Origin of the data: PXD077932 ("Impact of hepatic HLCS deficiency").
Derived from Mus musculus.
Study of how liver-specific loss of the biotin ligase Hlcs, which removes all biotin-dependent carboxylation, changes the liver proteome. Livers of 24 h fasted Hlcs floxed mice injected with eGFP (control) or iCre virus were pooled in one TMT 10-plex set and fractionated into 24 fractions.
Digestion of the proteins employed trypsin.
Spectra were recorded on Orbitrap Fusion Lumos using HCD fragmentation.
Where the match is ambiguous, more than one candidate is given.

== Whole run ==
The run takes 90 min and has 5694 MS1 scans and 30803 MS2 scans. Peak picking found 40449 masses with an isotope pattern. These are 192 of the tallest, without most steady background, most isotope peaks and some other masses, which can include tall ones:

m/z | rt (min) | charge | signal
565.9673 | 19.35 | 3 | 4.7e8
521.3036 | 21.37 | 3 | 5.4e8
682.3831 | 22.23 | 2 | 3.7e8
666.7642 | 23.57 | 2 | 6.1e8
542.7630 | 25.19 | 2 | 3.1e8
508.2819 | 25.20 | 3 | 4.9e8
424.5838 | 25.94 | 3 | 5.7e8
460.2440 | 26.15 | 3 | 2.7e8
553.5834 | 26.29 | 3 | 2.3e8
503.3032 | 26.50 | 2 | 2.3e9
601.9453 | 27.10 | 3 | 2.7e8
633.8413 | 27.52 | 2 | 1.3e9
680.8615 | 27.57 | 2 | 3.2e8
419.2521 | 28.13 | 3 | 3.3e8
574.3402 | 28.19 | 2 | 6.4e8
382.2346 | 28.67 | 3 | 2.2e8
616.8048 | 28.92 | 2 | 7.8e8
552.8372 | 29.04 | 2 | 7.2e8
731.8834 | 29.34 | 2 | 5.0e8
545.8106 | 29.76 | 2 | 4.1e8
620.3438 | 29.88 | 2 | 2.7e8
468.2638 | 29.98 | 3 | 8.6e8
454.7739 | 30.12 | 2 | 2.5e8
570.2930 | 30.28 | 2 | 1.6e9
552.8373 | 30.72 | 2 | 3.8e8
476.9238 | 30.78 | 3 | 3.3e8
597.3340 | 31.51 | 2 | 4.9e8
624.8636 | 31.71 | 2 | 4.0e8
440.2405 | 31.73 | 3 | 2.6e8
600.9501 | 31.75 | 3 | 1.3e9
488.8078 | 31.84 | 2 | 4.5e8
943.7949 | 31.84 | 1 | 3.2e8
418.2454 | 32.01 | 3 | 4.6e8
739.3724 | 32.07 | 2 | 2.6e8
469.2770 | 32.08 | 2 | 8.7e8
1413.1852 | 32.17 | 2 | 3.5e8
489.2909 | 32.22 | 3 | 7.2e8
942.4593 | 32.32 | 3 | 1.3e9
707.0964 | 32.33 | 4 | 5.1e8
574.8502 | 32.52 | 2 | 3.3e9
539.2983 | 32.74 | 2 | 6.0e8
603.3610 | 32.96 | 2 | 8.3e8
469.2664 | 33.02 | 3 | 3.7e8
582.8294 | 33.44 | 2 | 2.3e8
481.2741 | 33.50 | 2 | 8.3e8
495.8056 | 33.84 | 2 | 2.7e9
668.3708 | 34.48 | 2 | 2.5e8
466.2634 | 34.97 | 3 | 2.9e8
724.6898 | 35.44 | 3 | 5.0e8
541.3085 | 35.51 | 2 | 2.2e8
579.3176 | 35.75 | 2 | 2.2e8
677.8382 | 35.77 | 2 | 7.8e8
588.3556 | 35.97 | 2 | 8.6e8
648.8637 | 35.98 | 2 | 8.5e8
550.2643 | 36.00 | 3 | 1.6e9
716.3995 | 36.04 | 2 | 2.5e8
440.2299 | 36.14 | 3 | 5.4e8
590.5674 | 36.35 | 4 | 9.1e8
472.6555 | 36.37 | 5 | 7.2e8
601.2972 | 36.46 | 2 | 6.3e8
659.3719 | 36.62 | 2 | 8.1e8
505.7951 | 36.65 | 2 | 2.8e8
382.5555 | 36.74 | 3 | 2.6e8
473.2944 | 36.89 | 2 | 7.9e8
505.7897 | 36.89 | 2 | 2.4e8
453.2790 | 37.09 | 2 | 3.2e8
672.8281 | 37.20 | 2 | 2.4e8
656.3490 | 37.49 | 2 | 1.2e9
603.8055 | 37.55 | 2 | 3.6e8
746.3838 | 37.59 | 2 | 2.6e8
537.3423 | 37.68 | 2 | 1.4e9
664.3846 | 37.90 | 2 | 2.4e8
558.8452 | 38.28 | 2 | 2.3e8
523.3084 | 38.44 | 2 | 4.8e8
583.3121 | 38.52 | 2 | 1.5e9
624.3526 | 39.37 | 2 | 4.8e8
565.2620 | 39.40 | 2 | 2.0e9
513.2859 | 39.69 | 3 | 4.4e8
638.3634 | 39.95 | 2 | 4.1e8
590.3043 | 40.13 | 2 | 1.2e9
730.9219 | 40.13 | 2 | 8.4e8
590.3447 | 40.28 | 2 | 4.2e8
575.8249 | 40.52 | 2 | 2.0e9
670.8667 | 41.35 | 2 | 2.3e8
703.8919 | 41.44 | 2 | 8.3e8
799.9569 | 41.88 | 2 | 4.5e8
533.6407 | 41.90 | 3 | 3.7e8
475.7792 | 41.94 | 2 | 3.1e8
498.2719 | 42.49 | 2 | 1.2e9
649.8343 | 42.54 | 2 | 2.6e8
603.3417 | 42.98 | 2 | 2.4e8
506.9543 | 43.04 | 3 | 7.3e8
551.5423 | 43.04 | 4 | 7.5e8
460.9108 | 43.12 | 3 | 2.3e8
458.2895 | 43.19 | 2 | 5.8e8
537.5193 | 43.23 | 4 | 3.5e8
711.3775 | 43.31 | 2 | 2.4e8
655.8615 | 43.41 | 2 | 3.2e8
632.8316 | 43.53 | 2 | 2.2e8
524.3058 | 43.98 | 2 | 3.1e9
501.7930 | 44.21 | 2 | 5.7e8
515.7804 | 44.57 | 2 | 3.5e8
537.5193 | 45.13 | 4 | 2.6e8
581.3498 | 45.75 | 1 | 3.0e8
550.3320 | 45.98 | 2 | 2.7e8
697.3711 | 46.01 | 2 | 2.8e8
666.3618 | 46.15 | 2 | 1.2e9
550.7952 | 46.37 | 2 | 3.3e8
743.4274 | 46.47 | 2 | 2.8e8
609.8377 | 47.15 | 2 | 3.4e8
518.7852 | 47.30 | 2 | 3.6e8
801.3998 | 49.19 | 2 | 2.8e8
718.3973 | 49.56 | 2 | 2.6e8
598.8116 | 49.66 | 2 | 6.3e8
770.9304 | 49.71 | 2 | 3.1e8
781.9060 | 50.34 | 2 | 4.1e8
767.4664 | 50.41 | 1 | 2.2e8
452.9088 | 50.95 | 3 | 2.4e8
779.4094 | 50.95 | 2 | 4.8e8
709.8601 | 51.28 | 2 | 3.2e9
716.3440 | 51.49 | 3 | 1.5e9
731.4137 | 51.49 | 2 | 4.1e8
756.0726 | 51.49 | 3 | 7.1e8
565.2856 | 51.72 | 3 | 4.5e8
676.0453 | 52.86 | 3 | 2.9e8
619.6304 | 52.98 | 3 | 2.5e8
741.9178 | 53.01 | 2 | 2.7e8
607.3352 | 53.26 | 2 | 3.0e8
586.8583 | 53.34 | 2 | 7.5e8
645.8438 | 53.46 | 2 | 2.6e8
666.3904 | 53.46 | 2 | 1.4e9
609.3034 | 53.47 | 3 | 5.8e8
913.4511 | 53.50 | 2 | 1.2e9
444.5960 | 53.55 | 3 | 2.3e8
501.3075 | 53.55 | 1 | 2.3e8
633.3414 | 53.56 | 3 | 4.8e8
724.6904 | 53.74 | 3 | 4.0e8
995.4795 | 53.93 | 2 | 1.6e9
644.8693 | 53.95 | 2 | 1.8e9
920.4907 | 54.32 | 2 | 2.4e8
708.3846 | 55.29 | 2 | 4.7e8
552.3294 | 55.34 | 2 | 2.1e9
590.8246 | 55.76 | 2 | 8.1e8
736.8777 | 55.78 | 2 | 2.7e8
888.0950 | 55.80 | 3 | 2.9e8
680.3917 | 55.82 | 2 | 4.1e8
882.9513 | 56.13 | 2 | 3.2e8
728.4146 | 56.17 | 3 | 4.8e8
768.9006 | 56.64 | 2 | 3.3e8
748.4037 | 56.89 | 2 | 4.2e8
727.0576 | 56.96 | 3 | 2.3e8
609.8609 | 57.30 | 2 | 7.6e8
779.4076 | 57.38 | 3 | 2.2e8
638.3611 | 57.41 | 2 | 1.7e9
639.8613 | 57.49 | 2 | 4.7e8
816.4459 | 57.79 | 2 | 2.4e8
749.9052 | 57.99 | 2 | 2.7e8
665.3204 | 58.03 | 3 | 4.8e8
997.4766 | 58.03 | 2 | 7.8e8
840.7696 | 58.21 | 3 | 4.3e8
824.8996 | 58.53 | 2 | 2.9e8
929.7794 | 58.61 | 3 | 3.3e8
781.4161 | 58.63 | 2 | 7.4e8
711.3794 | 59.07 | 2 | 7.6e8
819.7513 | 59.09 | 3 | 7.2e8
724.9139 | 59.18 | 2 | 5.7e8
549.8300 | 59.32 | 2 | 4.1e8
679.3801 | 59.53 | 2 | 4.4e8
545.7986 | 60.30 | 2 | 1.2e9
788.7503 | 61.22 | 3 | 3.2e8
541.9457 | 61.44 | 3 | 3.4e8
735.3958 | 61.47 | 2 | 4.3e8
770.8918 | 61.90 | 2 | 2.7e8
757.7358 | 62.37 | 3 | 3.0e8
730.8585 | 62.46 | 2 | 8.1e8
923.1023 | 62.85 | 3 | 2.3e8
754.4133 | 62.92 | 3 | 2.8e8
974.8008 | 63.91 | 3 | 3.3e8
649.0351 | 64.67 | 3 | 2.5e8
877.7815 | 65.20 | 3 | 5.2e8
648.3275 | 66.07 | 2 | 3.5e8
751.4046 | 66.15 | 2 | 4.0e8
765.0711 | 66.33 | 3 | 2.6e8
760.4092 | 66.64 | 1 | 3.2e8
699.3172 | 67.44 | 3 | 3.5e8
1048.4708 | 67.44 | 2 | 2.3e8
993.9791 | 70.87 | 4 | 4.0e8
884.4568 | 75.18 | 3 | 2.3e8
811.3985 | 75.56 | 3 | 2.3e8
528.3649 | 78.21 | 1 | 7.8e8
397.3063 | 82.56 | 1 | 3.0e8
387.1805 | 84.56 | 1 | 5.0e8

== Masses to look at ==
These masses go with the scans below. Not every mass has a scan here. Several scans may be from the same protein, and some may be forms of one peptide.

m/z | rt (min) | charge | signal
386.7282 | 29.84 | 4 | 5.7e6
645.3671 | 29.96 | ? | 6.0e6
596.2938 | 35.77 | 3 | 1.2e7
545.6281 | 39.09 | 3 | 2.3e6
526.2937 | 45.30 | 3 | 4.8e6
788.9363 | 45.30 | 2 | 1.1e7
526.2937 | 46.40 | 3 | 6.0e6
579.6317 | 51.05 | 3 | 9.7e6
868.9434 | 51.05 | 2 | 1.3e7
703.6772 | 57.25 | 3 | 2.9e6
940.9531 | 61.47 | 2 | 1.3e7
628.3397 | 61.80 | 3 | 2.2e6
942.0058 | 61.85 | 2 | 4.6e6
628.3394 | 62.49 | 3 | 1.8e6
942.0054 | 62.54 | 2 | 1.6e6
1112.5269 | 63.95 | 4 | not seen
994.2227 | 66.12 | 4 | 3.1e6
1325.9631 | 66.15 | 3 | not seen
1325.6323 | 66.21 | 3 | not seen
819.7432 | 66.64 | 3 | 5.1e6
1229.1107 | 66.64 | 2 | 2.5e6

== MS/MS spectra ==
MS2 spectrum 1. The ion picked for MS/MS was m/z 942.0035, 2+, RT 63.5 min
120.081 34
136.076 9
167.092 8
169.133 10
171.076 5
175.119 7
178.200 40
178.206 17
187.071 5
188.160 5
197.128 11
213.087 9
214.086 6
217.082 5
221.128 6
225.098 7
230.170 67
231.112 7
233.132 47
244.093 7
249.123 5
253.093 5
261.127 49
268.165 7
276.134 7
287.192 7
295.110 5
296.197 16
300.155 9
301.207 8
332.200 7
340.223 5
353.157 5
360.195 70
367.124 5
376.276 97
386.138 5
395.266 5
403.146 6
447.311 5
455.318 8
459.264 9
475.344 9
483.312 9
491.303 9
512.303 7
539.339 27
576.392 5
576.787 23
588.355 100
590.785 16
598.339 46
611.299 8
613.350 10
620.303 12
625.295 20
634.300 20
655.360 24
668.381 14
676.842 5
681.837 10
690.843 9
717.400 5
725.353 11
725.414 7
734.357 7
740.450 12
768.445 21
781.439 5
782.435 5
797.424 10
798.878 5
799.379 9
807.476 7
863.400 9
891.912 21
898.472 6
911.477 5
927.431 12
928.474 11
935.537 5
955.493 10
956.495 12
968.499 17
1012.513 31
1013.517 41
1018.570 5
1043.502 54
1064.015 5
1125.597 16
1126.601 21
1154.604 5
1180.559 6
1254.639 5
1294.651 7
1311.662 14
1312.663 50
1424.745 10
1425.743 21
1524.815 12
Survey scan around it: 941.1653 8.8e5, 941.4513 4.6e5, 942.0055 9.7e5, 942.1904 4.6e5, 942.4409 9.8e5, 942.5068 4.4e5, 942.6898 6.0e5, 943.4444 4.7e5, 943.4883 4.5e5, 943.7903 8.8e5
Ions assigned: 376.276 = y1; 360.195 = b3; 230.170 = whole tag; 261.127 = b2; 233.132 = a2; 1012.513 = y7; 539.339 = y2; 1126.601 = y8 M+1; 296.197 = b3-CH4SO; 1125.597 = y8; 668.381 = y3; 1311.662 = y10; 956.495 = y6 M+1; 197.128 = b2-CH4SO; 955.493 = y6; 797.424 = y4; 1424.745 = y11; 459.264 = b4; 300.155 = internal-LGE; 136.076 = immonium Y; 332.200 = a3; 898.472 = y5; 395.266 = b4-CH4SO; 1254.639 = y9
Rank 1: M(+15.99)IVVLGEIGGTEEYK(+229.16) - almost certain

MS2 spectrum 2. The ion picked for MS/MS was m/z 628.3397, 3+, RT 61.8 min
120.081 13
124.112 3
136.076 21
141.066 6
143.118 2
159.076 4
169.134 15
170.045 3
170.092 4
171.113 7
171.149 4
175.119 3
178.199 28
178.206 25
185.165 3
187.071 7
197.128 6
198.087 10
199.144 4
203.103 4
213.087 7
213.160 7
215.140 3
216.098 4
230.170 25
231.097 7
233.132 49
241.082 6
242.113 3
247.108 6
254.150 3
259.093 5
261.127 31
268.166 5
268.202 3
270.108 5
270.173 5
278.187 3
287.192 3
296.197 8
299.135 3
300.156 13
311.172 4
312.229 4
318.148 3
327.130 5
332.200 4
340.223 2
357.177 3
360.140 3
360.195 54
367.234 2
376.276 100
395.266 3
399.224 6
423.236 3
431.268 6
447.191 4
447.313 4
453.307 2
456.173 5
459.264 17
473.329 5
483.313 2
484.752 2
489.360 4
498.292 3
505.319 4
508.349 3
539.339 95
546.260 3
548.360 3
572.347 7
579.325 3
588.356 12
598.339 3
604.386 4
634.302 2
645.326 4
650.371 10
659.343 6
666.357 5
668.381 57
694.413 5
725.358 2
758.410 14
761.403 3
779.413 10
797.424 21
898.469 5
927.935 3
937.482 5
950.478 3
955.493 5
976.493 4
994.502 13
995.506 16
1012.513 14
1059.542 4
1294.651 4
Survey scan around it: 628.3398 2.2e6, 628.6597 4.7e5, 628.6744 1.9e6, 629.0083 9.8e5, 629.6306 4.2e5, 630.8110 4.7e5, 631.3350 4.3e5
The same neutral mass as scan 1, in a different charge state, but 2 min earlier. The peaks in common include that scan's b4, y1, y2, y3, y4, y5, y6 and y7.
Ions assigned: 376.276 = y1; 539.339 = y2; 668.381 = y3; 360.195 = b3; 233.132 = a2; 261.127 = b2; 230.170 = whole tag; 136.076 = immonium Y; 797.424 = y4; 459.264 = b4; 995.506 = y7-H2O M+1; 1012.513 = y7; 758.410 = b7; 994.502 = y7-H2O; 300.156 = internal-LGE; 779.413 = y4-H2O; 198.087 = internal-GGT-H2O; 650.371 = y3-H2O; 296.197 = b3-CH4SO; 231.097 = internal-TE; 187.071 = internal-GE; 213.160 = internal-IV; 213.087 = internal-TE-H2O; 572.347 = b5; 171.113 = internal-LG; 141.066 = internal-GT-H2O; 399.224 = internal-VLGE; 431.268 = a4; 241.082 = internal-EE-H2O; 197.128 = b2-CH4SO; 937.482 = y6-H2O; 955.493 = y6; 259.093 = internal-EE; 694.413 = b7-CH4SO; 898.469 = y5; 270.173 = y2++; 332.200 = a3; 203.103 = internal-TE-CO; 216.098 = internal-GGT; 199.144 = internal-VV; 171.149 = internal-VV-CO; 312.229 = internal-IVV; 159.076 = internal-GT; 185.165 = internal-IV-CO; 395.266 = b4-CH4SO; 508.349 = b5-CH4SO; 579.325 = y14+++; 360.140 = internal-TEE; 357.177 = internal-GEIG; 143.118 = internal-LG-CO
Rank 1: M(+15.99)IVVLGEIGGTEEYK(+229.16) - almost certain

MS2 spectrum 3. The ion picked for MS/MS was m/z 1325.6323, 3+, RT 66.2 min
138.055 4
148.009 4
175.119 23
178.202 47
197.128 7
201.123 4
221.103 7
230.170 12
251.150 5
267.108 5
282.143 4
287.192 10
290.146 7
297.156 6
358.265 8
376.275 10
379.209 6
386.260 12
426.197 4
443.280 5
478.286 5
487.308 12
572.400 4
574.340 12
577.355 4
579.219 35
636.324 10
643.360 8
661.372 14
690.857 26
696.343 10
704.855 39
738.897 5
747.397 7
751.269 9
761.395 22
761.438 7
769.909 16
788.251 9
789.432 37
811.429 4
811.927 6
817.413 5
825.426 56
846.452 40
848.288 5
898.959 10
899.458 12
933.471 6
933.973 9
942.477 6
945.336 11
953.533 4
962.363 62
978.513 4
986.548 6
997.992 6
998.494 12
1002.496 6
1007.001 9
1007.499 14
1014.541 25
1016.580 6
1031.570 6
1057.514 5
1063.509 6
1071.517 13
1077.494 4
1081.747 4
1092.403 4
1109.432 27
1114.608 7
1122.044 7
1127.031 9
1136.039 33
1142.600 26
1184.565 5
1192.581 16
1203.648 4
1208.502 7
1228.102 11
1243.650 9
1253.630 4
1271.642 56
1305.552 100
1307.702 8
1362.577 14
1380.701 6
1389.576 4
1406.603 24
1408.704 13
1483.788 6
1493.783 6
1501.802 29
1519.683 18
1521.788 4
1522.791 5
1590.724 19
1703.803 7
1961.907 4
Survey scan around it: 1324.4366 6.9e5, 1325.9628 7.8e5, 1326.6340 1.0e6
Ions assigned: 1305.552 = y11; 962.363 = y8; 825.426 = b14++; 1271.642 = b11; 846.452 = b7; 704.855 = b12++; 789.432 = b6; 579.219 = y4; 1136.039 = b19++; 1109.432 = y9; 1142.600 = b10; 1014.541 = b9; 1406.603 = y12; 175.119 = y1; 761.395 = b13++; 1590.724 = y14; 1519.683 = y13; 1192.581 = b20++; 661.372 = b5; 1007.499 = b17++ M+1; 1071.517 = b18++; 1408.704 = b12; 386.260 = b2; 574.340 = b4; 487.308 = b3; 899.458 = b15++ M+1; 998.494 = b17-H2O++ M+1; 230.170 = whole tag; 945.336 = y8-NH3; 1228.102 = b21++; 696.343 = b12-NH3++; 898.959 = b15++; 287.192 = b1; 751.269 = y6; 1243.650 = a11; 1127.031 = b19-H2O++; 933.973 = b16-H2O++ M+1; 1007.001 = b17++; 358.265 = a2; 643.360 = b5-H2O; 761.438 = a6; 290.146 = y2; 1114.608 = a10; 1703.803 = y15; 197.128 = internal-PV; 1208.502 = y10; 297.156 = internal-PAQ; 942.477 = b16++; 997.992 = b17-H2O++; 379.209 = internal-HLQ; 933.471 = b16-H2O++; 1493.783 = a13; 986.548 = a9; 1380.701 = a12; 267.108 = internal-EH; 1522.791 = b13 M+1; 251.150 = internal-HL; 848.288 = y7-NH3; 1092.403 = y9-NH3; 426.197 = internal-PAQE; 1253.630 = b11-H2O; 1961.907 = y17; 1389.576 = y12-NH3; 1521.788 = b13; 201.123 = internal-VT
Rank 1: (+229.16)-GVTSSQGPAQEHLQFSEEELALTPVFPNGDC(+57.02)EDR as its M+1 isotope - almost certain

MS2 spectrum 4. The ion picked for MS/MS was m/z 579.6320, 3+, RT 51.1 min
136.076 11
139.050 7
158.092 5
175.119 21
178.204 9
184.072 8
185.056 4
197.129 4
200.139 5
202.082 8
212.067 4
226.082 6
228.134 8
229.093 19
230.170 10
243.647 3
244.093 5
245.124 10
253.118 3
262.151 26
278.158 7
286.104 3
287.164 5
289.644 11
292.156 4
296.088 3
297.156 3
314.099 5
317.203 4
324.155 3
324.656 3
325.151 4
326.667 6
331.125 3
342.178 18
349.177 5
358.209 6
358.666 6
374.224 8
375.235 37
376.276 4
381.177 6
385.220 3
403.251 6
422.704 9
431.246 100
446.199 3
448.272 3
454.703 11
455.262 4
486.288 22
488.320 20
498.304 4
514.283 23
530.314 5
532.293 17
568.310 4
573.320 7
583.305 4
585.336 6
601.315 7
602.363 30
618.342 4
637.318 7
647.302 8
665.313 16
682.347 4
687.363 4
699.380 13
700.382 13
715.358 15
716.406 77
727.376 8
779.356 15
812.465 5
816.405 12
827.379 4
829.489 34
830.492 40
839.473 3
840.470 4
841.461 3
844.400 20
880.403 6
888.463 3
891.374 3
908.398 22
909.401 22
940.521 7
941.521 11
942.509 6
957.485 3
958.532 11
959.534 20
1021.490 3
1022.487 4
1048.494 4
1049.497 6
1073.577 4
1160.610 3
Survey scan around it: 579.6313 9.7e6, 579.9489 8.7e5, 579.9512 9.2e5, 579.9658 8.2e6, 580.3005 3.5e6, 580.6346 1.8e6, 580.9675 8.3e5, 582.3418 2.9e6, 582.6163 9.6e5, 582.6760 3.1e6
Ions assigned: 431.246 = b3; 716.406 = y6; 375.235 = y3; 829.489 = y7; 602.363 = y5; 262.151 = y2; 514.283 = b4-CH4SO; 909.401 = b7 M+1; 908.398 = b7; 175.119 = y1; 488.320 = y4; 844.400 = b7-CH4SO; 229.093 = internal-NN; 342.178 = internal-LNN; 665.313 = b5; 715.358 = b6-CH4SO; 779.356 = b6; 699.380 = y6-NH3; 958.532 = y8; 245.124 = y2-NH3; 230.170 = whole tag; 184.072 = internal-SN-H2O; 374.224 = b2; 647.302 = b5-H2O; 228.134 = internal-LN; 202.082 = internal-SN; 940.521 = y8-H2O; 601.315 = b5-CH4SO; 637.318 = a5; 358.209 = y3-NH3; 403.251 = a3; 880.403 = a7; 226.082 = internal-NE-H2O; 585.336 = y5-NH3; 812.465 = y7-NH3; 200.139 = internal-LN-CO; 158.092 = y1-NH3; 244.093 = internal-NE; 317.203 = b1; 455.262 = internal-LNNI; 957.485 = b8-CH4SO; 331.125 = internal-SNE; 891.374 = b7-NH3; 1021.490 = b8
Rank 1: (+229.16)-SGGM(+15.99)SNELNNIISR - almost certain

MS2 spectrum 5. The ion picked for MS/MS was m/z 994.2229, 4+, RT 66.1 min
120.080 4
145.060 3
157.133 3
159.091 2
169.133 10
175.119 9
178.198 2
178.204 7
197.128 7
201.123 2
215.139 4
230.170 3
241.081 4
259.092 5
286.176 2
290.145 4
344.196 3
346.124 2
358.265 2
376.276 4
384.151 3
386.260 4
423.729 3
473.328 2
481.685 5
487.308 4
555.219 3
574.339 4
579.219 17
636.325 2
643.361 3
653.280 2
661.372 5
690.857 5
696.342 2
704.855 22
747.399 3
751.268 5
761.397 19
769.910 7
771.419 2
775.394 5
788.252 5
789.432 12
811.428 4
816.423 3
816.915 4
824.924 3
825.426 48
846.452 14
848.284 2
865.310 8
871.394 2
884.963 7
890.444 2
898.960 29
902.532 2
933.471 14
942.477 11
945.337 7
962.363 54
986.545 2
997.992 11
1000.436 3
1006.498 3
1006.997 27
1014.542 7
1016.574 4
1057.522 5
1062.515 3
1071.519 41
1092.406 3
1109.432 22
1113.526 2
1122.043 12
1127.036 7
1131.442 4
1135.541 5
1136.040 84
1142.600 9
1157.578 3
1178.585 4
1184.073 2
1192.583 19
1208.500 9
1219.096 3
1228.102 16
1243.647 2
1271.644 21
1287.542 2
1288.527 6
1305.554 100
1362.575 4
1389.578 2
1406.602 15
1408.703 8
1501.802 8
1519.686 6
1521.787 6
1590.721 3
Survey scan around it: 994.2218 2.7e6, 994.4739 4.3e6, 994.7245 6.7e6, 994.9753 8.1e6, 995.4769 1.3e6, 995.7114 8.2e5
Ions assigned: 1305.554 = y11; 1136.040 = b19++; 962.363 = y8; 825.426 = b14++; 1071.519 = b18++; 898.960 = b15++; 1006.997 = b17++; 1109.432 = y9; 704.855 = b12++; 1271.644 = b11; 761.397 = b13++; 1192.583 = b20++; 579.219 = y4; 1228.102 = b21++; 1406.602 = y12; 846.452 = b7; 933.471 = b16-H2O++; 789.432 = b6; 997.992 = b17-H2O++; 942.477 = b16++; 169.133 = internal-PV-CO; 175.119 = y1; 1142.600 = b10; 1208.500 = y10; 1408.703 = b12; 865.310 = y7; 1014.542 = b9; 197.128 = internal-PV; 945.337 = y8-NH3; 1127.036 = b19-H2O++; 1519.686 = y13; 1288.527 = y11-NH3; 1521.787 = b13; 661.372 = b5; 751.268 = y6; 481.685 = y8++; 259.092 = internal-EE; 386.260 = b2; 215.139 = internal-LT; 290.145 = y2; 120.080 = immonium F; 816.915 = b14-NH3++; 574.339 = b4; 487.308 = b3; 241.081 = internal-EE-H2O; 555.219 = y9++; 230.170 = whole tag; 1062.515 = b18-H2O++; 1219.096 = b21-H2O++; 1092.406 = y9-NH3; 816.423 = b14-H2O++; 344.196 = internal-PVF; 384.151 = internal-PNGD; 1590.721 = y14; 643.361 = b5-H2O; 1243.647 = a11; 1287.542 = y11-H2O; 890.444 = b15-NH3++; 848.284 = y7-NH3; 986.545 = a9; 696.342 = b12-NH3++; 286.176 = internal-ALT; 1184.073 = b20-NH3++; 653.280 = y11++; 346.124 = internal-SEE; 358.265 = a2; 771.419 = b6-H2O; 201.123 = internal-VT; 1389.578 = y12-NH3
Rank 1: (+229.16)-GVTSSQGPAQEHLQFSEEELALTPVFPNGDC(+57.02)EDR - almost certain

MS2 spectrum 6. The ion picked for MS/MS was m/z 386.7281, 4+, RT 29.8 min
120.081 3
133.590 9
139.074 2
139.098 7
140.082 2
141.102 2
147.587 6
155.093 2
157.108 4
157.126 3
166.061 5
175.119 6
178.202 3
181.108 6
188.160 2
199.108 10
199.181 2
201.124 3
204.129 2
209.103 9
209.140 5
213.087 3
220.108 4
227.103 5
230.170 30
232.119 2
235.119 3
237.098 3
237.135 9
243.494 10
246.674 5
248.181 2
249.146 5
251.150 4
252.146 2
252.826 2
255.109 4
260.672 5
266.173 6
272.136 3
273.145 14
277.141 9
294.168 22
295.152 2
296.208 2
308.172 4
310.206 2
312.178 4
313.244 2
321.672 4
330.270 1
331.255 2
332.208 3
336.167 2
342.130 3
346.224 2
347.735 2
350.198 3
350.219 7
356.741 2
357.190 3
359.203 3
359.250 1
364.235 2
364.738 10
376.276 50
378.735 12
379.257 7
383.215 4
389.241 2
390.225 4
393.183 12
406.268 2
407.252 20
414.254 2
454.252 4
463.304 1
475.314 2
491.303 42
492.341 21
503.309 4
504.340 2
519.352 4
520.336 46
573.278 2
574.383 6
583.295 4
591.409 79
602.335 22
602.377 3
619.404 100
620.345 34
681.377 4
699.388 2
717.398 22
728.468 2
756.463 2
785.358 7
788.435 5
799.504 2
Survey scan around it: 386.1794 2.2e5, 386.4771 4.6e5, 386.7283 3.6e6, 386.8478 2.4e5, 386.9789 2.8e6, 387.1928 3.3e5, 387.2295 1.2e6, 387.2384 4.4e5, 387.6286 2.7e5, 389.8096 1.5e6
Ions assigned: 619.404 = b5; 591.409 = a5; 376.276 = y1; 520.336 = b4; 491.303 = y2; 620.345 = y3; 230.170 = whole tag; 602.335 = y3-H2O; 717.398 = y4; 294.168 = b2; 492.341 = a4; 407.252 = b3; 378.735 = b6++; 199.108 = internal-PE-CO; 277.141 = b2-NH3; 209.103 = internal-HA; 237.135 = internal-VH; 350.219 = internal-LVH; 379.257 = a3; 181.108 = internal-HA-CO; 147.587 = b2++; 266.173 = a2; 209.140 = internal-VH-CO; 788.435 = y5; 227.103 = internal-PE; 260.672 = b4++; 503.309 = b4-NH3; 308.172 = internal-VHA; 251.150 = internal-HL; 390.225 = b3-NH3; 602.377 = b5-NH3; 359.203 = y4++; 350.198 = y4-H2O++; 342.130 = internal-PED; 756.463 = b6; 204.129 = b3++; 364.235 = internal-HLL; 252.826 = b6+++; 310.206 = b5++; 139.074 = b2-NH3++; 728.468 = a6; 389.241 = b3-H2O; 414.254 = b7++; 699.388 = y4-H2O; 463.304 = internal-HLLV; 359.250 = y1-NH3
Rank 1: RHLLVHAPEDK(+229.16) - almost certain

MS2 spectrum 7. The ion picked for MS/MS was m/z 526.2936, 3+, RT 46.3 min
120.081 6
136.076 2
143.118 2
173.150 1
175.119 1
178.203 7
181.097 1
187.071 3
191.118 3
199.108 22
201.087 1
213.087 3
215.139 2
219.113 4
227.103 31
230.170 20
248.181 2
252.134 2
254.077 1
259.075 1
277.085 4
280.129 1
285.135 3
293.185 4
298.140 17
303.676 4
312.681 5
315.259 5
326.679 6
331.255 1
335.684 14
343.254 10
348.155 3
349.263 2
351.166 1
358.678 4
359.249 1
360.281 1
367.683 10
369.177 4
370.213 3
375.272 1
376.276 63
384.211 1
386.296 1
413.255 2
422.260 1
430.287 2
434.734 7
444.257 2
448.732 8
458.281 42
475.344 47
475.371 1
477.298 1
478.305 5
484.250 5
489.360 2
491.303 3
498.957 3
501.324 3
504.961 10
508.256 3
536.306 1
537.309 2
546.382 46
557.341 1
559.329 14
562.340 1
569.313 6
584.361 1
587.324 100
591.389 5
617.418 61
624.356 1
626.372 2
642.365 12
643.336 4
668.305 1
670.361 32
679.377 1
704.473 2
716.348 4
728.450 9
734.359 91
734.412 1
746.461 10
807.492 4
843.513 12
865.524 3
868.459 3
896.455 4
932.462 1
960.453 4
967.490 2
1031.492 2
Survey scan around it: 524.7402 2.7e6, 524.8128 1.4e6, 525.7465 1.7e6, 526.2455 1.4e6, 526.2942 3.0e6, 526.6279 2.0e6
Ions assigned: 587.324 = b3; 734.359 = b4; 376.276 = y1; 617.418 = y4; 475.344 = y2; 546.382 = y3; 458.281 = b2; 670.361 = b4-CH4SO; 227.103 = internal-PE; 199.108 = internal-PE-CO; 230.170 = whole tag; 298.140 = internal-PEA; 559.329 = a3; 843.513 = y6; 746.461 = y5; 504.961 = prec-CH4SO+++; 343.254 = b1; 728.450 = y5-H2O; 569.313 = b3-H2O; 315.259 = a1; 960.453 = b6; 277.085 = internal-EM(+15.99); 716.348 = b4-H2O; 896.455 = b6-CH4SO; 369.177 = internal-PEAA; 1031.492 = b7; 413.255 = y6-H2O++; 967.490 = b7-CH4SO; 430.287 = a2; 259.075 = internal-EM(+15.99)-H2O; 359.249 = y1-NH3; 932.462 = a6; 280.129 = internal-PEA-H2O; 422.260 = y6++; 201.087 = internal-EA
Rank 1: (+229.16)-IDEM(+15.99)PEAAVK(+229.16) - almost certain

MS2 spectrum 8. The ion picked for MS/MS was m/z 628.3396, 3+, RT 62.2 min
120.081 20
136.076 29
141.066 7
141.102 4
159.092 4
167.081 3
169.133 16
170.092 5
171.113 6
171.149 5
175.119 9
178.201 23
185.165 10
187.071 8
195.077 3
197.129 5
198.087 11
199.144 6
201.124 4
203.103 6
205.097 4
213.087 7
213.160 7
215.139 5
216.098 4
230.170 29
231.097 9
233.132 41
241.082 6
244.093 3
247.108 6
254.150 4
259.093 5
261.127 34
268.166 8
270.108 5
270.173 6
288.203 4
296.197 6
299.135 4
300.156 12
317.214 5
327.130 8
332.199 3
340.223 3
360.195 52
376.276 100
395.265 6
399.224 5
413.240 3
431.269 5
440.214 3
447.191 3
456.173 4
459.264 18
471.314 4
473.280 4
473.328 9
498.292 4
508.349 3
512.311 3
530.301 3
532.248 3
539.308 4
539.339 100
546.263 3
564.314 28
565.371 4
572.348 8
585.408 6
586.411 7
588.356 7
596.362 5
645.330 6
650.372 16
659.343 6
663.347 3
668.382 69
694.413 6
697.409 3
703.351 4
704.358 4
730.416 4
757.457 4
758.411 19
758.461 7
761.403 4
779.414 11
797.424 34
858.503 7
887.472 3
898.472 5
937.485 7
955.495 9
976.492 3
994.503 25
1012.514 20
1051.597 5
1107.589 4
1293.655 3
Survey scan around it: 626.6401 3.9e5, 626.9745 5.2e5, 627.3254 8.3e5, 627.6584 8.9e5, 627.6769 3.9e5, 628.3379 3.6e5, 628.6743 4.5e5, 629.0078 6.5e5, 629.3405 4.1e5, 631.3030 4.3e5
The same precursor as scan 2 and at about the same time. Shared peaks include scan 2's y1, y2, y2++, y3, y4, y5, y6 and y7.
Ions assigned: 376.276 = y1; 539.339 = y2; 668.382 = y3; 360.195 = b3; 233.132 = a2; 261.127 = b2; 797.424 = y4; 230.170 = whole tag; 136.076 = immonium Y; 994.503 = y7-H2O; 1012.514 = y7; 758.411 = b7; 459.264 = b4; 650.372 = y3-H2O; 300.156 = internal-LGE; 198.087 = internal-GGT-H2O; 779.414 = y4-H2O; 185.165 = internal-IV-CO; 955.495 = y6; 231.097 = internal-TE; 572.348 = b5; 187.071 = internal-GE; 937.485 = y6-H2O; 213.087 = internal-TE-H2O; 213.160 = internal-IV; 270.173 = y2++; 296.197 = b3-CH4SO; 199.144 = internal-VV; 171.113 = internal-LG; 694.413 = b7-CH4SO; 395.265 = b4-CH4SO; 241.082 = internal-EE-H2O; 203.103 = internal-TE-CO; 259.093 = internal-EE; 197.129 = b2-CH4SO; 898.472 = y5; 171.149 = internal-VV-CO; 399.224 = internal-VLGE; 431.269 = a4; 565.371 = b6-CH4SO; 1107.589 = y8-H2O; 216.098 = internal-GGT; 730.416 = a7; 704.358 = y11-NH3++; 332.199 = a3; 1293.655 = y10-H2O; 413.240 = internal-LGEI; 508.349 = b5-CH4SO
Rank 1: M(+15.99)IVVLGEIGGTEEYK(+229.16) - almost certain

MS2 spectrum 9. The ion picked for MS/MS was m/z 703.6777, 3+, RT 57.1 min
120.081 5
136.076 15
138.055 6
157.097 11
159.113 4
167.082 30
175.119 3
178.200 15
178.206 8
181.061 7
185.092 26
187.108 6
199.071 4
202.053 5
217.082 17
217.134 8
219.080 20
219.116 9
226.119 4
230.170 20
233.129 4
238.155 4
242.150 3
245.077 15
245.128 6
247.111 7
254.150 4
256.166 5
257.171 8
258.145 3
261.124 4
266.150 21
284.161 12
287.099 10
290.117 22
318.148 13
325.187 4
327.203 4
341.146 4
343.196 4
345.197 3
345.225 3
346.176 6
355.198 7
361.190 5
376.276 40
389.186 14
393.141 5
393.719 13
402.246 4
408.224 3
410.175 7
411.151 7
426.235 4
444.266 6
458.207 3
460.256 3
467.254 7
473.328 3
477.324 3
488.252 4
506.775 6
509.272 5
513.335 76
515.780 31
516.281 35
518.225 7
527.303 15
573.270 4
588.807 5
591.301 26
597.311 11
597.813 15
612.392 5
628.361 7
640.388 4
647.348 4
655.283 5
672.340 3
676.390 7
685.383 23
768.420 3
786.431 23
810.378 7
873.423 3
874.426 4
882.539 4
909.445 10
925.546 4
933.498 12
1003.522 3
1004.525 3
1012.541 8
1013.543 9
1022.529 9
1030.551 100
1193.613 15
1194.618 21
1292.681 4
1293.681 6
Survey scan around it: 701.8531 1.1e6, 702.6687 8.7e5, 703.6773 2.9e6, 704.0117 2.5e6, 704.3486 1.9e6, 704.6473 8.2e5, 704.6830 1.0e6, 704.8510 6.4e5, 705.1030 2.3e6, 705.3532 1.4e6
Ions assigned: 1030.551 = y7; 513.335 = y2; 376.276 = y1; 516.281 = y7++ M+1; 515.780 = y7++; 167.082 = internal-PS-H2O; 185.092 = internal-PS; 786.431 = y5; 685.383 = y4; 290.117 = internal-AAM(+15.99); 266.150 = internal-PSV-H2O; 1194.618 = y8 M+1; 219.080 = internal-AM(+15.99); 230.170 = whole tag; 217.082 = a2; 1193.613 = y8; 597.813 = y8++ M+1; 136.076 = immonium Y; 245.077 = b2; 389.186 = internal-VAAM(+15.99); 318.148 = internal-AM(+15.99)V; 393.719 = y5++; 933.498 = y6; 284.161 = internal-PSV; 597.311 = y8++; 157.097 = internal-PS-CO; 219.116 = internal-M(+15.99)V-CO; 1013.543 = y7-H2O M+1; 217.134 = internal-PF-CO; 257.171 = y2++; 1012.541 = y7-H2O; 628.361 = y3; 355.198 = internal-PSVA; 518.225 = internal-PFTGD; 410.175 = internal-M(+15.99)VY; 247.111 = internal-M(+15.99)V; 411.151 = b4-H2O; 467.254 = y6++; 506.775 = y7-H2O++; 1293.681 = y9 M+1; 245.128 = internal-PF; 346.176 = internal-PFT; 187.108 = internal-SV; 120.081 = immonium F; 655.283 = internal-PFTGDH; 426.235 = internal-PSVAA; 573.270 = internal-PSVAAM(+15.99); 1292.681 = y9; 233.129 = internal-YP-CO; 343.196 = y4++; 159.113 = internal-SV-CO; 261.124 = internal-YP; 258.145 = internal-SVA; 242.150 = internal-VAA; 768.420 = y5-H2O
Rank 1: DEPSVAAM(+15.99)VYPFTGDHK(+229.16) - almost certain

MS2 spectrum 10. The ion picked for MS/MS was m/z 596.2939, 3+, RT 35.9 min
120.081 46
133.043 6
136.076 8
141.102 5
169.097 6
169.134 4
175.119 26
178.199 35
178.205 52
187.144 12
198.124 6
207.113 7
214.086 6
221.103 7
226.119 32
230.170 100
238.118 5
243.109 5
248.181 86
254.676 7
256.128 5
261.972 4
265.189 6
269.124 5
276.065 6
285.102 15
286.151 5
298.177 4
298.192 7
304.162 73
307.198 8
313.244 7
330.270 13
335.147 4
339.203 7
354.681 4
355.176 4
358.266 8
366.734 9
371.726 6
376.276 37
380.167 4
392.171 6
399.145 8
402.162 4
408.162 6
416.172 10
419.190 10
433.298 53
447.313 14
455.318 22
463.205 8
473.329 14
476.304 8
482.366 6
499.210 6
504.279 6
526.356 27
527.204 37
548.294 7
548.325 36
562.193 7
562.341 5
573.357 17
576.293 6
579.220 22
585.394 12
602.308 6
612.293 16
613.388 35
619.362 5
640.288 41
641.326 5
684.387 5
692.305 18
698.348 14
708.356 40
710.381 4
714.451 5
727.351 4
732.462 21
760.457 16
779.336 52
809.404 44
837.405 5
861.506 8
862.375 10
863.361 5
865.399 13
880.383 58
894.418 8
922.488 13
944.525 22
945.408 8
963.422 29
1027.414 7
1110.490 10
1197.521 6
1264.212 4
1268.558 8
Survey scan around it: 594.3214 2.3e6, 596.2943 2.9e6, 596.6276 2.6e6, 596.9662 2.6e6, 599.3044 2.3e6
Ions assigned: 230.170 = whole tag; 304.162 = y2; 880.383 = y7; 779.336 = y6; 120.081 = immonium F; 613.388 = b4; 963.422 = y8-CH4SO; 526.356 = b3; 175.119 = y1; 579.220 = y4; 455.318 = b2; 732.462 = a5; 692.305 = y5; 760.457 = b5; 330.270 = a1; 585.394 = a4; 862.375 = y7-H2O; 419.190 = y3; 1110.490 = y9-CH4SO; 307.198 = b4++; 1268.558 = y11-CH4SO; 254.676 = b3-H2O++; 548.294 = b8++; 562.193 = y4-NH3; 298.192 = b4-H2O++; 1027.414 = y8; 133.043 = immonium C(cam); 1197.521 = y10-CH4SO; 371.726 = b5-H2O++; 863.361 = y7-NH3; 238.118 = internal-PAS-H2O; 256.128 = internal-PAS; 286.151 = y2-H2O; 402.162 = y3-NH3
Rank 1: K(+229.16)PASFM(+15.99)TSIC(+57.02)DER - almost certain

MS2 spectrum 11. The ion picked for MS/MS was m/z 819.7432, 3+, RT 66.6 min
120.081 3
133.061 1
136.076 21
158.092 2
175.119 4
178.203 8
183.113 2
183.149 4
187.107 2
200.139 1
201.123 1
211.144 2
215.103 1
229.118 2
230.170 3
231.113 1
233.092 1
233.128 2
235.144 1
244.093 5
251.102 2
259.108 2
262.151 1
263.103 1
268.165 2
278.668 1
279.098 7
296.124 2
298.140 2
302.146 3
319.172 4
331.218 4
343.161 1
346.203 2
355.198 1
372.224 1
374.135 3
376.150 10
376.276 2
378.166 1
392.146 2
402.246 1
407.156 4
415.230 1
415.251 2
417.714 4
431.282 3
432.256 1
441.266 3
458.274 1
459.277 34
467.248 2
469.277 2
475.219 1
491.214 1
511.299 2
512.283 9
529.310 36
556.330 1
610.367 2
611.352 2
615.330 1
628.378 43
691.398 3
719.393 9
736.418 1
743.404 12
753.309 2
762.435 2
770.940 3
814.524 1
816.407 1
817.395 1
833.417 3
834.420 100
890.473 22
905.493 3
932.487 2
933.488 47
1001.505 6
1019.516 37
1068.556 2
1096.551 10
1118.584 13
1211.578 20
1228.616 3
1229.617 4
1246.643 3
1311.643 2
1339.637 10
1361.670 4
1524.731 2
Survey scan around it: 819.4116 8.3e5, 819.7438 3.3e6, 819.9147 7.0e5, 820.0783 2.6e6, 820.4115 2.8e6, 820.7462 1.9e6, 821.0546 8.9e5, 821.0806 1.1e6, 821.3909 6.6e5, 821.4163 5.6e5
Ions assigned: 834.420 = b5; 933.488 = b6; 628.378 = y6; 1019.516 = y9; 529.310 = y5; 459.277 = b2; 890.473 = y8; 136.076 = immonium Y; 1211.578 = b8; 1118.584 = y10; 743.404 = y7; 376.150 = internal-PYD; 1096.551 = b7; 1339.637 = b9; 719.393 = b4; 512.283 = y5-NH3; 279.098 = internal-YD; 1001.505 = y9-H2O; 244.093 = internal-DQ; 175.119 = y1; 1361.670 = y12; 319.172 = y3; 1229.617 = y11-NH3; 331.218 = b1; 407.156 = internal-YDQ; 183.149 = internal-PI-CO; 691.398 = a4; 905.493 = a6; 230.170 = whole tag; 1246.643 = y11; 374.135 = internal-EFD-H2O; 120.081 = immonium F; 302.146 = y3-NH3; 431.282 = a2; 441.266 = b2-H2O; 1068.556 = a7; 251.102 = internal-YD-CO; 511.299 = y5-H2O; 1311.643 = a9; 610.367 = y6-H2O; 611.352 = y6-NH3; 211.144 = internal-PI; 229.118 = internal-VE; 187.107 = internal-DV-CO; 753.309 = internal-PYDVYD; 268.165 = internal-PIG; 392.146 = internal-EFD; 158.092 = y1-NH3; 1524.731 = y13; 432.256 = y4; 378.166 = internal-YDV; 263.103 = internal-FD; 355.198 = internal-PIGS; 201.123 = internal-VE-CO; 491.214 = internal-VEFD; 415.230 = y4-NH3; 215.103 = internal-DV; 262.151 = y2; 343.161 = internal-DQV; 475.219 = internal-PYDV; 817.395 = b5-NH3; 556.330 = b3; 816.407 = b5-H2O
Rank 1: (+229.16)-TQPYDVYDQVEFDVPIGSR - almost certain

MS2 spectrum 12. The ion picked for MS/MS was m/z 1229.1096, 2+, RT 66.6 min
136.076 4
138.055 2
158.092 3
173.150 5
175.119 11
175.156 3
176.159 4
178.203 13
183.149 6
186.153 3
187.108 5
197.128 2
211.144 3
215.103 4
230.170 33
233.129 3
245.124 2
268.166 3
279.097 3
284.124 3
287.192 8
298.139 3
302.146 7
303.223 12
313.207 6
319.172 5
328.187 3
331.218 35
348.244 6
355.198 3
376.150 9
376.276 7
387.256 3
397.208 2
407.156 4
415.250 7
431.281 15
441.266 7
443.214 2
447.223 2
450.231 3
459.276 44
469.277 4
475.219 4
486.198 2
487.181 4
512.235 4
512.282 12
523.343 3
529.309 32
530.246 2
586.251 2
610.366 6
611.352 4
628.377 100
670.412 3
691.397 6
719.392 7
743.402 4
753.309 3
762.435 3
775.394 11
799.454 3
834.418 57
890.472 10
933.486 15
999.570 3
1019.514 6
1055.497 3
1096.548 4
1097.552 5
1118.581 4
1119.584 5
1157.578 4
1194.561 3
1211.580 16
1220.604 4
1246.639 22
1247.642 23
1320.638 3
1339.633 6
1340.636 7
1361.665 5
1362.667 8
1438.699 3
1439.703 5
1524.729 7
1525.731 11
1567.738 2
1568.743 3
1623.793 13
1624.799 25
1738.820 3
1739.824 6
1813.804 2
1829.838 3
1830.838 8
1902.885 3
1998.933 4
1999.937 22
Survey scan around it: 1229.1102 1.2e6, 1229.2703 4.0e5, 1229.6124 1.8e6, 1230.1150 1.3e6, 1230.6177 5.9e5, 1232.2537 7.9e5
The same neutral mass as scan 11, at another charge and at about the same time. Shared peaks include scan 11's y6, y7, y8, y9, y10, y11, y12 and y13.
Ions assigned: 628.377 = y6; 834.418 = b5; 459.276 = b2; 331.218 = b1; 230.170 = whole tag; 529.309 = y5; 1624.799 = y14 M+1; 1247.642 = y11 M+1; 1246.639 = y11; 1211.580 = b8; 431.281 = a2; 933.486 = b6; 1623.793 = y14; 303.223 = a1; 512.282 = y5-NH3; 1525.731 = y13 M+1; 175.119 = y1; 890.472 = y8; 376.150 = internal-PYD; 1362.667 = y12 M+1; 1524.729 = y13; 1340.636 = b9 M+1; 719.392 = b4; 441.266 = b2-H2O; 302.146 = y3-NH3; 1019.514 = y9; 1339.633 = b9; 610.366 = y6-H2O; 691.397 = a4; 1739.824 = y15 M+1; 183.149 = internal-PI-CO; 1361.665 = y12; 187.108 = internal-DV-CO; 1119.584 = y10 M+1; 319.172 = y3; 1097.552 = b7 M+1; 1439.703 = b10 M+1; 1118.581 = y10; 215.103 = internal-DV; 1220.604 = prec-NH3++; 1096.548 = b7; 475.219 = internal-PYDV; 611.352 = y6-NH3; 136.076 = immonium Y; 1998.933 = y17; 407.156 = internal-YDQ; 743.402 = y7; 268.166 = internal-PIG; 211.144 = internal-PI; 1438.699 = b10; 1568.743 = b11 M+1; 158.092 = y1-NH3; 1738.820 = y15; 279.097 = internal-YD; 355.198 = internal-PIGS; 1055.497 = y18-NH3++; 753.309 = internal-PYDVYD; 1829.838 = b13; 197.128 = internal-VP; 245.124 = y2-NH3; 1567.738 = b11
Rank 1: (+229.16)-TQPYDVYDQVEFDVPIGSR - almost certain

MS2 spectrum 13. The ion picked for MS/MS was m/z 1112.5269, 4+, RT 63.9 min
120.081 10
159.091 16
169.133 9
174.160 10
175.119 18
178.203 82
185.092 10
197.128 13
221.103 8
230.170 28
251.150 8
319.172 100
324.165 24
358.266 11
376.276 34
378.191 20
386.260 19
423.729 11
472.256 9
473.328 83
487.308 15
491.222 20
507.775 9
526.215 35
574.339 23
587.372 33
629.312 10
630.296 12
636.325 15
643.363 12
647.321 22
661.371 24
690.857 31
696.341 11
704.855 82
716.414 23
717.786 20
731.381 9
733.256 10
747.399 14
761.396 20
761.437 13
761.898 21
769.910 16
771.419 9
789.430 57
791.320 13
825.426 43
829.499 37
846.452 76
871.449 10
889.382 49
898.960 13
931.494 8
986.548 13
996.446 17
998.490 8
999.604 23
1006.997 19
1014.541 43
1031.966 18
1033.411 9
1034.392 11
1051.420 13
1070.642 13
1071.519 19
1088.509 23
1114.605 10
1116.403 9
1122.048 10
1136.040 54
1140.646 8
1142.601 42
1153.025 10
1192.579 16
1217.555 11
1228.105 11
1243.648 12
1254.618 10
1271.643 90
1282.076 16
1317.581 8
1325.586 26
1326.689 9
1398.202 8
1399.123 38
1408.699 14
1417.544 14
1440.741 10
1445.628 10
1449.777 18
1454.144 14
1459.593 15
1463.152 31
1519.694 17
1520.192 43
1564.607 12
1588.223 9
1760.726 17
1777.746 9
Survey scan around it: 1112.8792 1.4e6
Ions assigned: 319.172 = y3; 1271.643 = b11; 704.855 = b12++; 846.452 = b7; 789.430 = b6; 1136.040 = b19++; 889.382 = y16++; 1014.541 = b9; 1520.192 = y27++ M+1; 825.426 = b14++; 1142.601 = b10; 1399.123 = y25++; 526.215 = y9++; 1463.152 = y26++; 230.170 = whole tag; 1325.586 = y24++; 324.165 = y6++; 661.371 = b5; 1088.509 = y20++; 574.339 = b4; 647.321 = y6; 761.898 = b13++ M+1; 491.222 = y5; 761.396 = b13++; 717.786 = y13++; 1071.519 = b18++; 1006.997 = b17++; 386.260 = b2; 1031.966 = y19++; 175.119 = y1; 996.446 = y18++; 1519.694 = y27++; 1760.726 = y16-NH3; 1192.579 = b20++; 1282.076 = y23++; 487.308 = b3; 1417.544 = y13-NH3; 1408.699 = b12; 1454.144 = y26-H2O++; 986.548 = a9; 761.437 = a6; 898.960 = b15++; 197.128 = internal-PV; 1051.420 = y9; 791.320 = y14++; 630.296 = y6-NH3; 1564.607 = y14-NH3; 1243.648 = a11; 643.363 = b5-H2O; 1034.392 = y9-NH3; 696.341 = b12-NH3++; 1217.555 = y22++; 358.266 = a2; 1228.105 = b21++; 1153.025 = y21++; 120.081 = immonium F; 629.312 = y6-H2O; 1254.618 = b11-NH3; 1114.605 = a10; 1777.746 = y16; 1033.411 = y9-H2O; 1588.223 = y28++; 771.419 = b6-H2O; 169.133 = internal-PV-CO; 998.490 = b17-NH3++; 251.150 = internal-HL
Rank 1: (+229.16)-GVTSSQGPAQEHLQFSEEELALTPVFPNGDC(+57.02)EDRGN(+0.98)GSR as its M+1 isotope - highly likely

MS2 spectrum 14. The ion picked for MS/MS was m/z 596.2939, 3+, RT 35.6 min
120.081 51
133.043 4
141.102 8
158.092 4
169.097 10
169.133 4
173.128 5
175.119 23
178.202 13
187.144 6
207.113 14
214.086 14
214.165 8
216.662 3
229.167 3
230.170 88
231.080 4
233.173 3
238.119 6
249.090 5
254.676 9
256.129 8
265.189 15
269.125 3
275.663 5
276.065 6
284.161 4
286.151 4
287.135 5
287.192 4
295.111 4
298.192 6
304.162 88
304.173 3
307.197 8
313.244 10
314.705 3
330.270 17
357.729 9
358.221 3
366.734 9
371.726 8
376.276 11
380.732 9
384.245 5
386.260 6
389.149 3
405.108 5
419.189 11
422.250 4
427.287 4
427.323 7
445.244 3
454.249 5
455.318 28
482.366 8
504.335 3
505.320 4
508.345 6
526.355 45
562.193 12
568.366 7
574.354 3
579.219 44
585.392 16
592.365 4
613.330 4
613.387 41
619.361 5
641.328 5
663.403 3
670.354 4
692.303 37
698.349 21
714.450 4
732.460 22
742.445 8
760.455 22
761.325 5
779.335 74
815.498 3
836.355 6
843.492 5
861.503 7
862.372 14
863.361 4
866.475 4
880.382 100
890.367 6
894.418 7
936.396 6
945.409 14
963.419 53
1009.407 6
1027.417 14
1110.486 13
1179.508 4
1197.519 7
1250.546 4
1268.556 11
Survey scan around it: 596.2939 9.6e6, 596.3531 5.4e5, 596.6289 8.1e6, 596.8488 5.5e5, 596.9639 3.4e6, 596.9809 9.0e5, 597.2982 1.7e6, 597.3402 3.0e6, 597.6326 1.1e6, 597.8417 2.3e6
Same precursor as scan 10 and at about the same time. Shared peaks include that scan's y1, y2, y3, y4, y5, y6, y7 and y8.
Ions assigned: 880.382 = y7; 230.170 = whole tag; 304.162 = y2; 779.335 = y6; 963.419 = y8-CH4SO; 120.081 = immonium F; 526.355 = b3; 579.219 = y4; 613.387 = b4; 692.303 = y5; 455.318 = b2; 175.119 = y1; 732.460 = a5; 760.455 = b5; 330.270 = a1; 585.392 = a4; 862.372 = y7-H2O; 1027.417 = y8; 1110.486 = y9-CH4SO; 562.193 = y4-NH3; 1268.556 = y11-CH4SO; 419.189 = y3; 169.097 = internal-PA; 254.676 = b3-H2O++; 380.732 = b5++; 256.129 = internal-PAS; 141.102 = internal-PA-CO; 742.445 = b5-H2O; 307.197 = b4++; 371.726 = b5-H2O++; 1197.519 = y10-CH4SO; 427.323 = a2; 508.345 = b3-H2O; 298.192 = b4-H2O++; 1009.407 = y8-H2O; 238.119 = internal-PAS-H2O; 276.065 = internal-C(+57.02)D; 454.249 = b6++; 287.135 = y2-NH3; 405.108 = internal-C(+57.02)DE; 249.090 = internal-M(+15.99)T; 843.492 = b6-CH4SO; 761.325 = y6-H2O; 231.080 = internal-M(+15.99)T-H2O; 863.361 = y7-NH3; 158.092 = y1-NH3; 295.111 = internal-FM(+15.99); 133.043 = immonium C(cam); 286.151 = y2-H2O; 445.244 = b6-H2O++; 389.149 = internal-IC(+57.02)D
Rank 1: K(+229.16)PASFM(+15.99)TSIC(+57.02)DER - almost certain

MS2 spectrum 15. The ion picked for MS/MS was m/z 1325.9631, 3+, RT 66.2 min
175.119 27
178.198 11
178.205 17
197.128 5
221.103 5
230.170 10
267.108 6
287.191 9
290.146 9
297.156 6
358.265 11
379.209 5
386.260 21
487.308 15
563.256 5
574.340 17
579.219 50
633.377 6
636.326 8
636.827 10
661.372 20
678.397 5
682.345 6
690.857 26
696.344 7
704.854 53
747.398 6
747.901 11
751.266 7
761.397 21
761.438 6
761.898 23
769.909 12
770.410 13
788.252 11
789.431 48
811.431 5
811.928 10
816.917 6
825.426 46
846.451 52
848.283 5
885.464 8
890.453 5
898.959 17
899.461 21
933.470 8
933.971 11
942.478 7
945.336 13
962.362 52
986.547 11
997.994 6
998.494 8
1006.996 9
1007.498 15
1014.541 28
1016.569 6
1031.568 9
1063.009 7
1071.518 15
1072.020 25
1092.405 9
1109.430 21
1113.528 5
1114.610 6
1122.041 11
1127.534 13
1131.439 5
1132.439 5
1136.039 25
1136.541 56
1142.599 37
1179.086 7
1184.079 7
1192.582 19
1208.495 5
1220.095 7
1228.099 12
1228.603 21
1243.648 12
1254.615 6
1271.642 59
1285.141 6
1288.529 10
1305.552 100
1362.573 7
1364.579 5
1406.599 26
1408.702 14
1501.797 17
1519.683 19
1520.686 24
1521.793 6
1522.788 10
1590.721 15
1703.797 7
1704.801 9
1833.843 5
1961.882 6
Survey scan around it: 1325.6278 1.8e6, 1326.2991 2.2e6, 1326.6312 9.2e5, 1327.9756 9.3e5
Ions assigned: 1305.552 = y11; 1271.642 = b11; 1136.541 = b19++ M+1; 704.854 = b12++; 962.362 = y8; 846.451 = b7; 579.219 = y4; 789.431 = b6; 825.426 = b14++; 1142.599 = b10; 1014.541 = b9; 175.119 = y1; 1406.599 = y12; 1136.039 = b19++; 1072.020 = b18++ M+1; 1520.686 = y13 M+1; 761.898 = b13++ M+1; 386.260 = b2; 1228.603 = b21++ M+1; 899.461 = b15++ M+1; 1109.430 = y9; 761.397 = b13++; 661.372 = b5; 1519.683 = y13; 1192.582 = b20++; 574.340 = b4; 898.959 = b15++; 1590.721 = y14; 1071.518 = b18++; 487.308 = b3; 1007.498 = b17++ M+1; 1408.702 = b12; 945.336 = y8-NH3; 1127.534 = b19-NH3++; 1228.099 = b21++; 1243.648 = a11; 358.265 = a2; 986.547 = a9; 933.971 = b16-H2O++ M+1; 1522.788 = b13 M+1; 230.170 = whole tag; 1288.529 = y11-NH3; 287.191 = b1; 1704.801 = y15 M+1; 1092.405 = y9-NH3; 290.146 = y2; 1006.996 = b17++; 998.494 = b17-H2O++ M+1; 933.470 = b16-H2O++; 1703.797 = y15; 696.344 = b12-NH3++; 1063.009 = b18-NH3++; 751.266 = y6; 942.478 = b16++; 1521.793 = b13; 1961.882 = y17; 761.438 = a6; 1254.615 = b11-NH3; 297.156 = internal-PAQ; 633.377 = a5; 816.917 = b14-NH3++; 267.108 = internal-EH; 997.994 = b17-H2O++; 1114.610 = a10; 890.453 = b15-NH3++; 1208.495 = y10; 197.128 = internal-PV; 379.209 = internal-HLQ; 848.283 = y7-NH3; 563.256 = internal-PAQEH
Rank 1: (+229.16)-GVTSSQGPAQEHLQFSEEELALTPVFPNGDC(+57.02)EDR as its M+2 isotope - almost certain

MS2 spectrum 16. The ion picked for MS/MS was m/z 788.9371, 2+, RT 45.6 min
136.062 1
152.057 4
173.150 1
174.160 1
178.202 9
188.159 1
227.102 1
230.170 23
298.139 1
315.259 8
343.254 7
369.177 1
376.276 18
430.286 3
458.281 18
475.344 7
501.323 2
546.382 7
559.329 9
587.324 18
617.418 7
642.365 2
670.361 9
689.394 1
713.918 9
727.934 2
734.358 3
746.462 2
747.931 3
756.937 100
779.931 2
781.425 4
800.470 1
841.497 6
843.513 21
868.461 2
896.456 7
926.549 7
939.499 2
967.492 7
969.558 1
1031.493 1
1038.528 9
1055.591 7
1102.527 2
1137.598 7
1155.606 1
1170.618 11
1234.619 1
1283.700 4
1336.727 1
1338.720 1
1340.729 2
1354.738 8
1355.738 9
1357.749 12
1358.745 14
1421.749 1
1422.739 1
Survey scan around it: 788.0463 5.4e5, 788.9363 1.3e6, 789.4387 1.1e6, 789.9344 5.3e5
Same neutral mass as scan 7, at another charge. The peaks in common include that scan's b4, b7, y1, y2, y3, y4, y5 and y6.
Ions assigned: 756.937 = prec-CH4SO++; 230.170 = whole tag; 843.513 = y6; 587.324 = b3; 458.281 = b2; 376.276 = y1; 1170.618 = y9-CH4SO; 670.361 = b4-CH4SO; 1038.528 = b8-CH4SO; 559.329 = a3; 315.259 = a1; 1055.591 = y8-CH4SO; 967.492 = b7-CH4SO; 617.418 = y4; 343.254 = b1; 475.344 = y2; 926.549 = y7-CH4SO; 1137.598 = b9-CH4SO; 546.382 = y3; 896.456 = b6-CH4SO; 734.358 = b4; 430.286 = a2; 779.931 = prec-H2O++; 1102.527 = b8; 746.462 = y5; 298.139 = internal-PEA; 1031.493 = b7; 1234.619 = y9; 369.177 = internal-PEAA
Rank 1: (+229.16)-IDEM(+15.99)PEAAVK(+229.16) - almost certain

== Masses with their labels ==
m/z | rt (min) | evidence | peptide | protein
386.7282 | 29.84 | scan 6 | RHLLVHAPEDK(+229.16) | Acly
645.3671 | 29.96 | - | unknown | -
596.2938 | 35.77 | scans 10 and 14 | K(+229.16)PASFM(+15.99)TSIC(+57.02)DER | Acly
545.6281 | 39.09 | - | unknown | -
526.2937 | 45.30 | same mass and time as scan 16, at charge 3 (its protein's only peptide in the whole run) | (+229.16)-IDEM(+15.99)PEAAVK(+229.16) | Hdgf (rests on one peptide)
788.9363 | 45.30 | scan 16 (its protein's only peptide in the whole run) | (+229.16)-IDEM(+15.99)PEAAVK(+229.16) | Hdgf (rests on one peptide)
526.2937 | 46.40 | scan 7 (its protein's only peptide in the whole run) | (+229.16)-IDEM(+15.99)PEAAVK(+229.16) | Hdgf (rests on one peptide)
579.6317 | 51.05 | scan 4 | (+229.16)-SGGM(+15.99)SNELNNIISR | Acly
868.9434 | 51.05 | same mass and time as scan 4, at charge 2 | (+229.16)-SGGM(+15.99)SNELNNIISR | Acly
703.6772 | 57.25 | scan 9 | DEPSVAAM(+15.99)VYPFTGDHK(+229.16) | Acly
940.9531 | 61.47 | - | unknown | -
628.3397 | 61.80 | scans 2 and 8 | M(+15.99)IVVLGEIGGTEEYK(+229.16) | Acly
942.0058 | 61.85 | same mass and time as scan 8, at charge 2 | M(+15.99)IVVLGEIGGTEEYK(+229.16) | Acly
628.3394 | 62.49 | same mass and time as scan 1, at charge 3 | M(+15.99)IVVLGEIGGTEEYK(+229.16) | Acly
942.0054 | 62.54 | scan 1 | M(+15.99)IVVLGEIGGTEEYK(+229.16) | Acly
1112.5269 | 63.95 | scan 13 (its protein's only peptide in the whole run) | (+229.16)-GVTSSQGPAQEHLQFSEEELALTPVFPNGDC(+57.02)EDRGN(+0.98)GSR as its M+1 isotope | Uncharacterized protein C2orf72 homolog (Q9CYS6) (rests on one peptide)
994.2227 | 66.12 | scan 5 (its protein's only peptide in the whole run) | (+229.16)-GVTSSQGPAQEHLQFSEEELALTPVFPNGDC(+57.02)EDR | Uncharacterized protein C2orf72 homolog (Q9CYS6) (rests on one peptide)
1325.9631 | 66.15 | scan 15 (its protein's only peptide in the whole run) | (+229.16)-GVTSSQGPAQEHLQFSEEELALTPVFPNGDC(+57.02)EDR as its M+2 isotope | Uncharacterized protein C2orf72 homolog (Q9CYS6) (rests on one peptide)
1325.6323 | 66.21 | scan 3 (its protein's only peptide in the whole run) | (+229.16)-GVTSSQGPAQEHLQFSEEELALTPVFPNGDC(+57.02)EDR as its M+1 isotope | Uncharacterized protein C2orf72 homolog (Q9CYS6) (rests on one peptide)
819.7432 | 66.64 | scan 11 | (+229.16)-TQPYDVYDQVEFDVPIGSR | Ndufs2
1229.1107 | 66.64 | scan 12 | (+229.16)-TQPYDVYDQVEFDVPIGSR | Ndufs2

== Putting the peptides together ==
- Scans 1, 2, 4, 6, 8, 9, 10 and 14: 5 peptides of ATP-citrate synthase (Acly, Q91V92). These scans cover residues 167-177, 512-528, 653-666, 702-716 and 826-838 of its 1091 residues.
- Scans 3, 5, 13 and 15: 2 peptides of Uncharacterized protein C2orf72 homolog (Q9CYS6). These scans cover residues 231-269 of its 286 residues.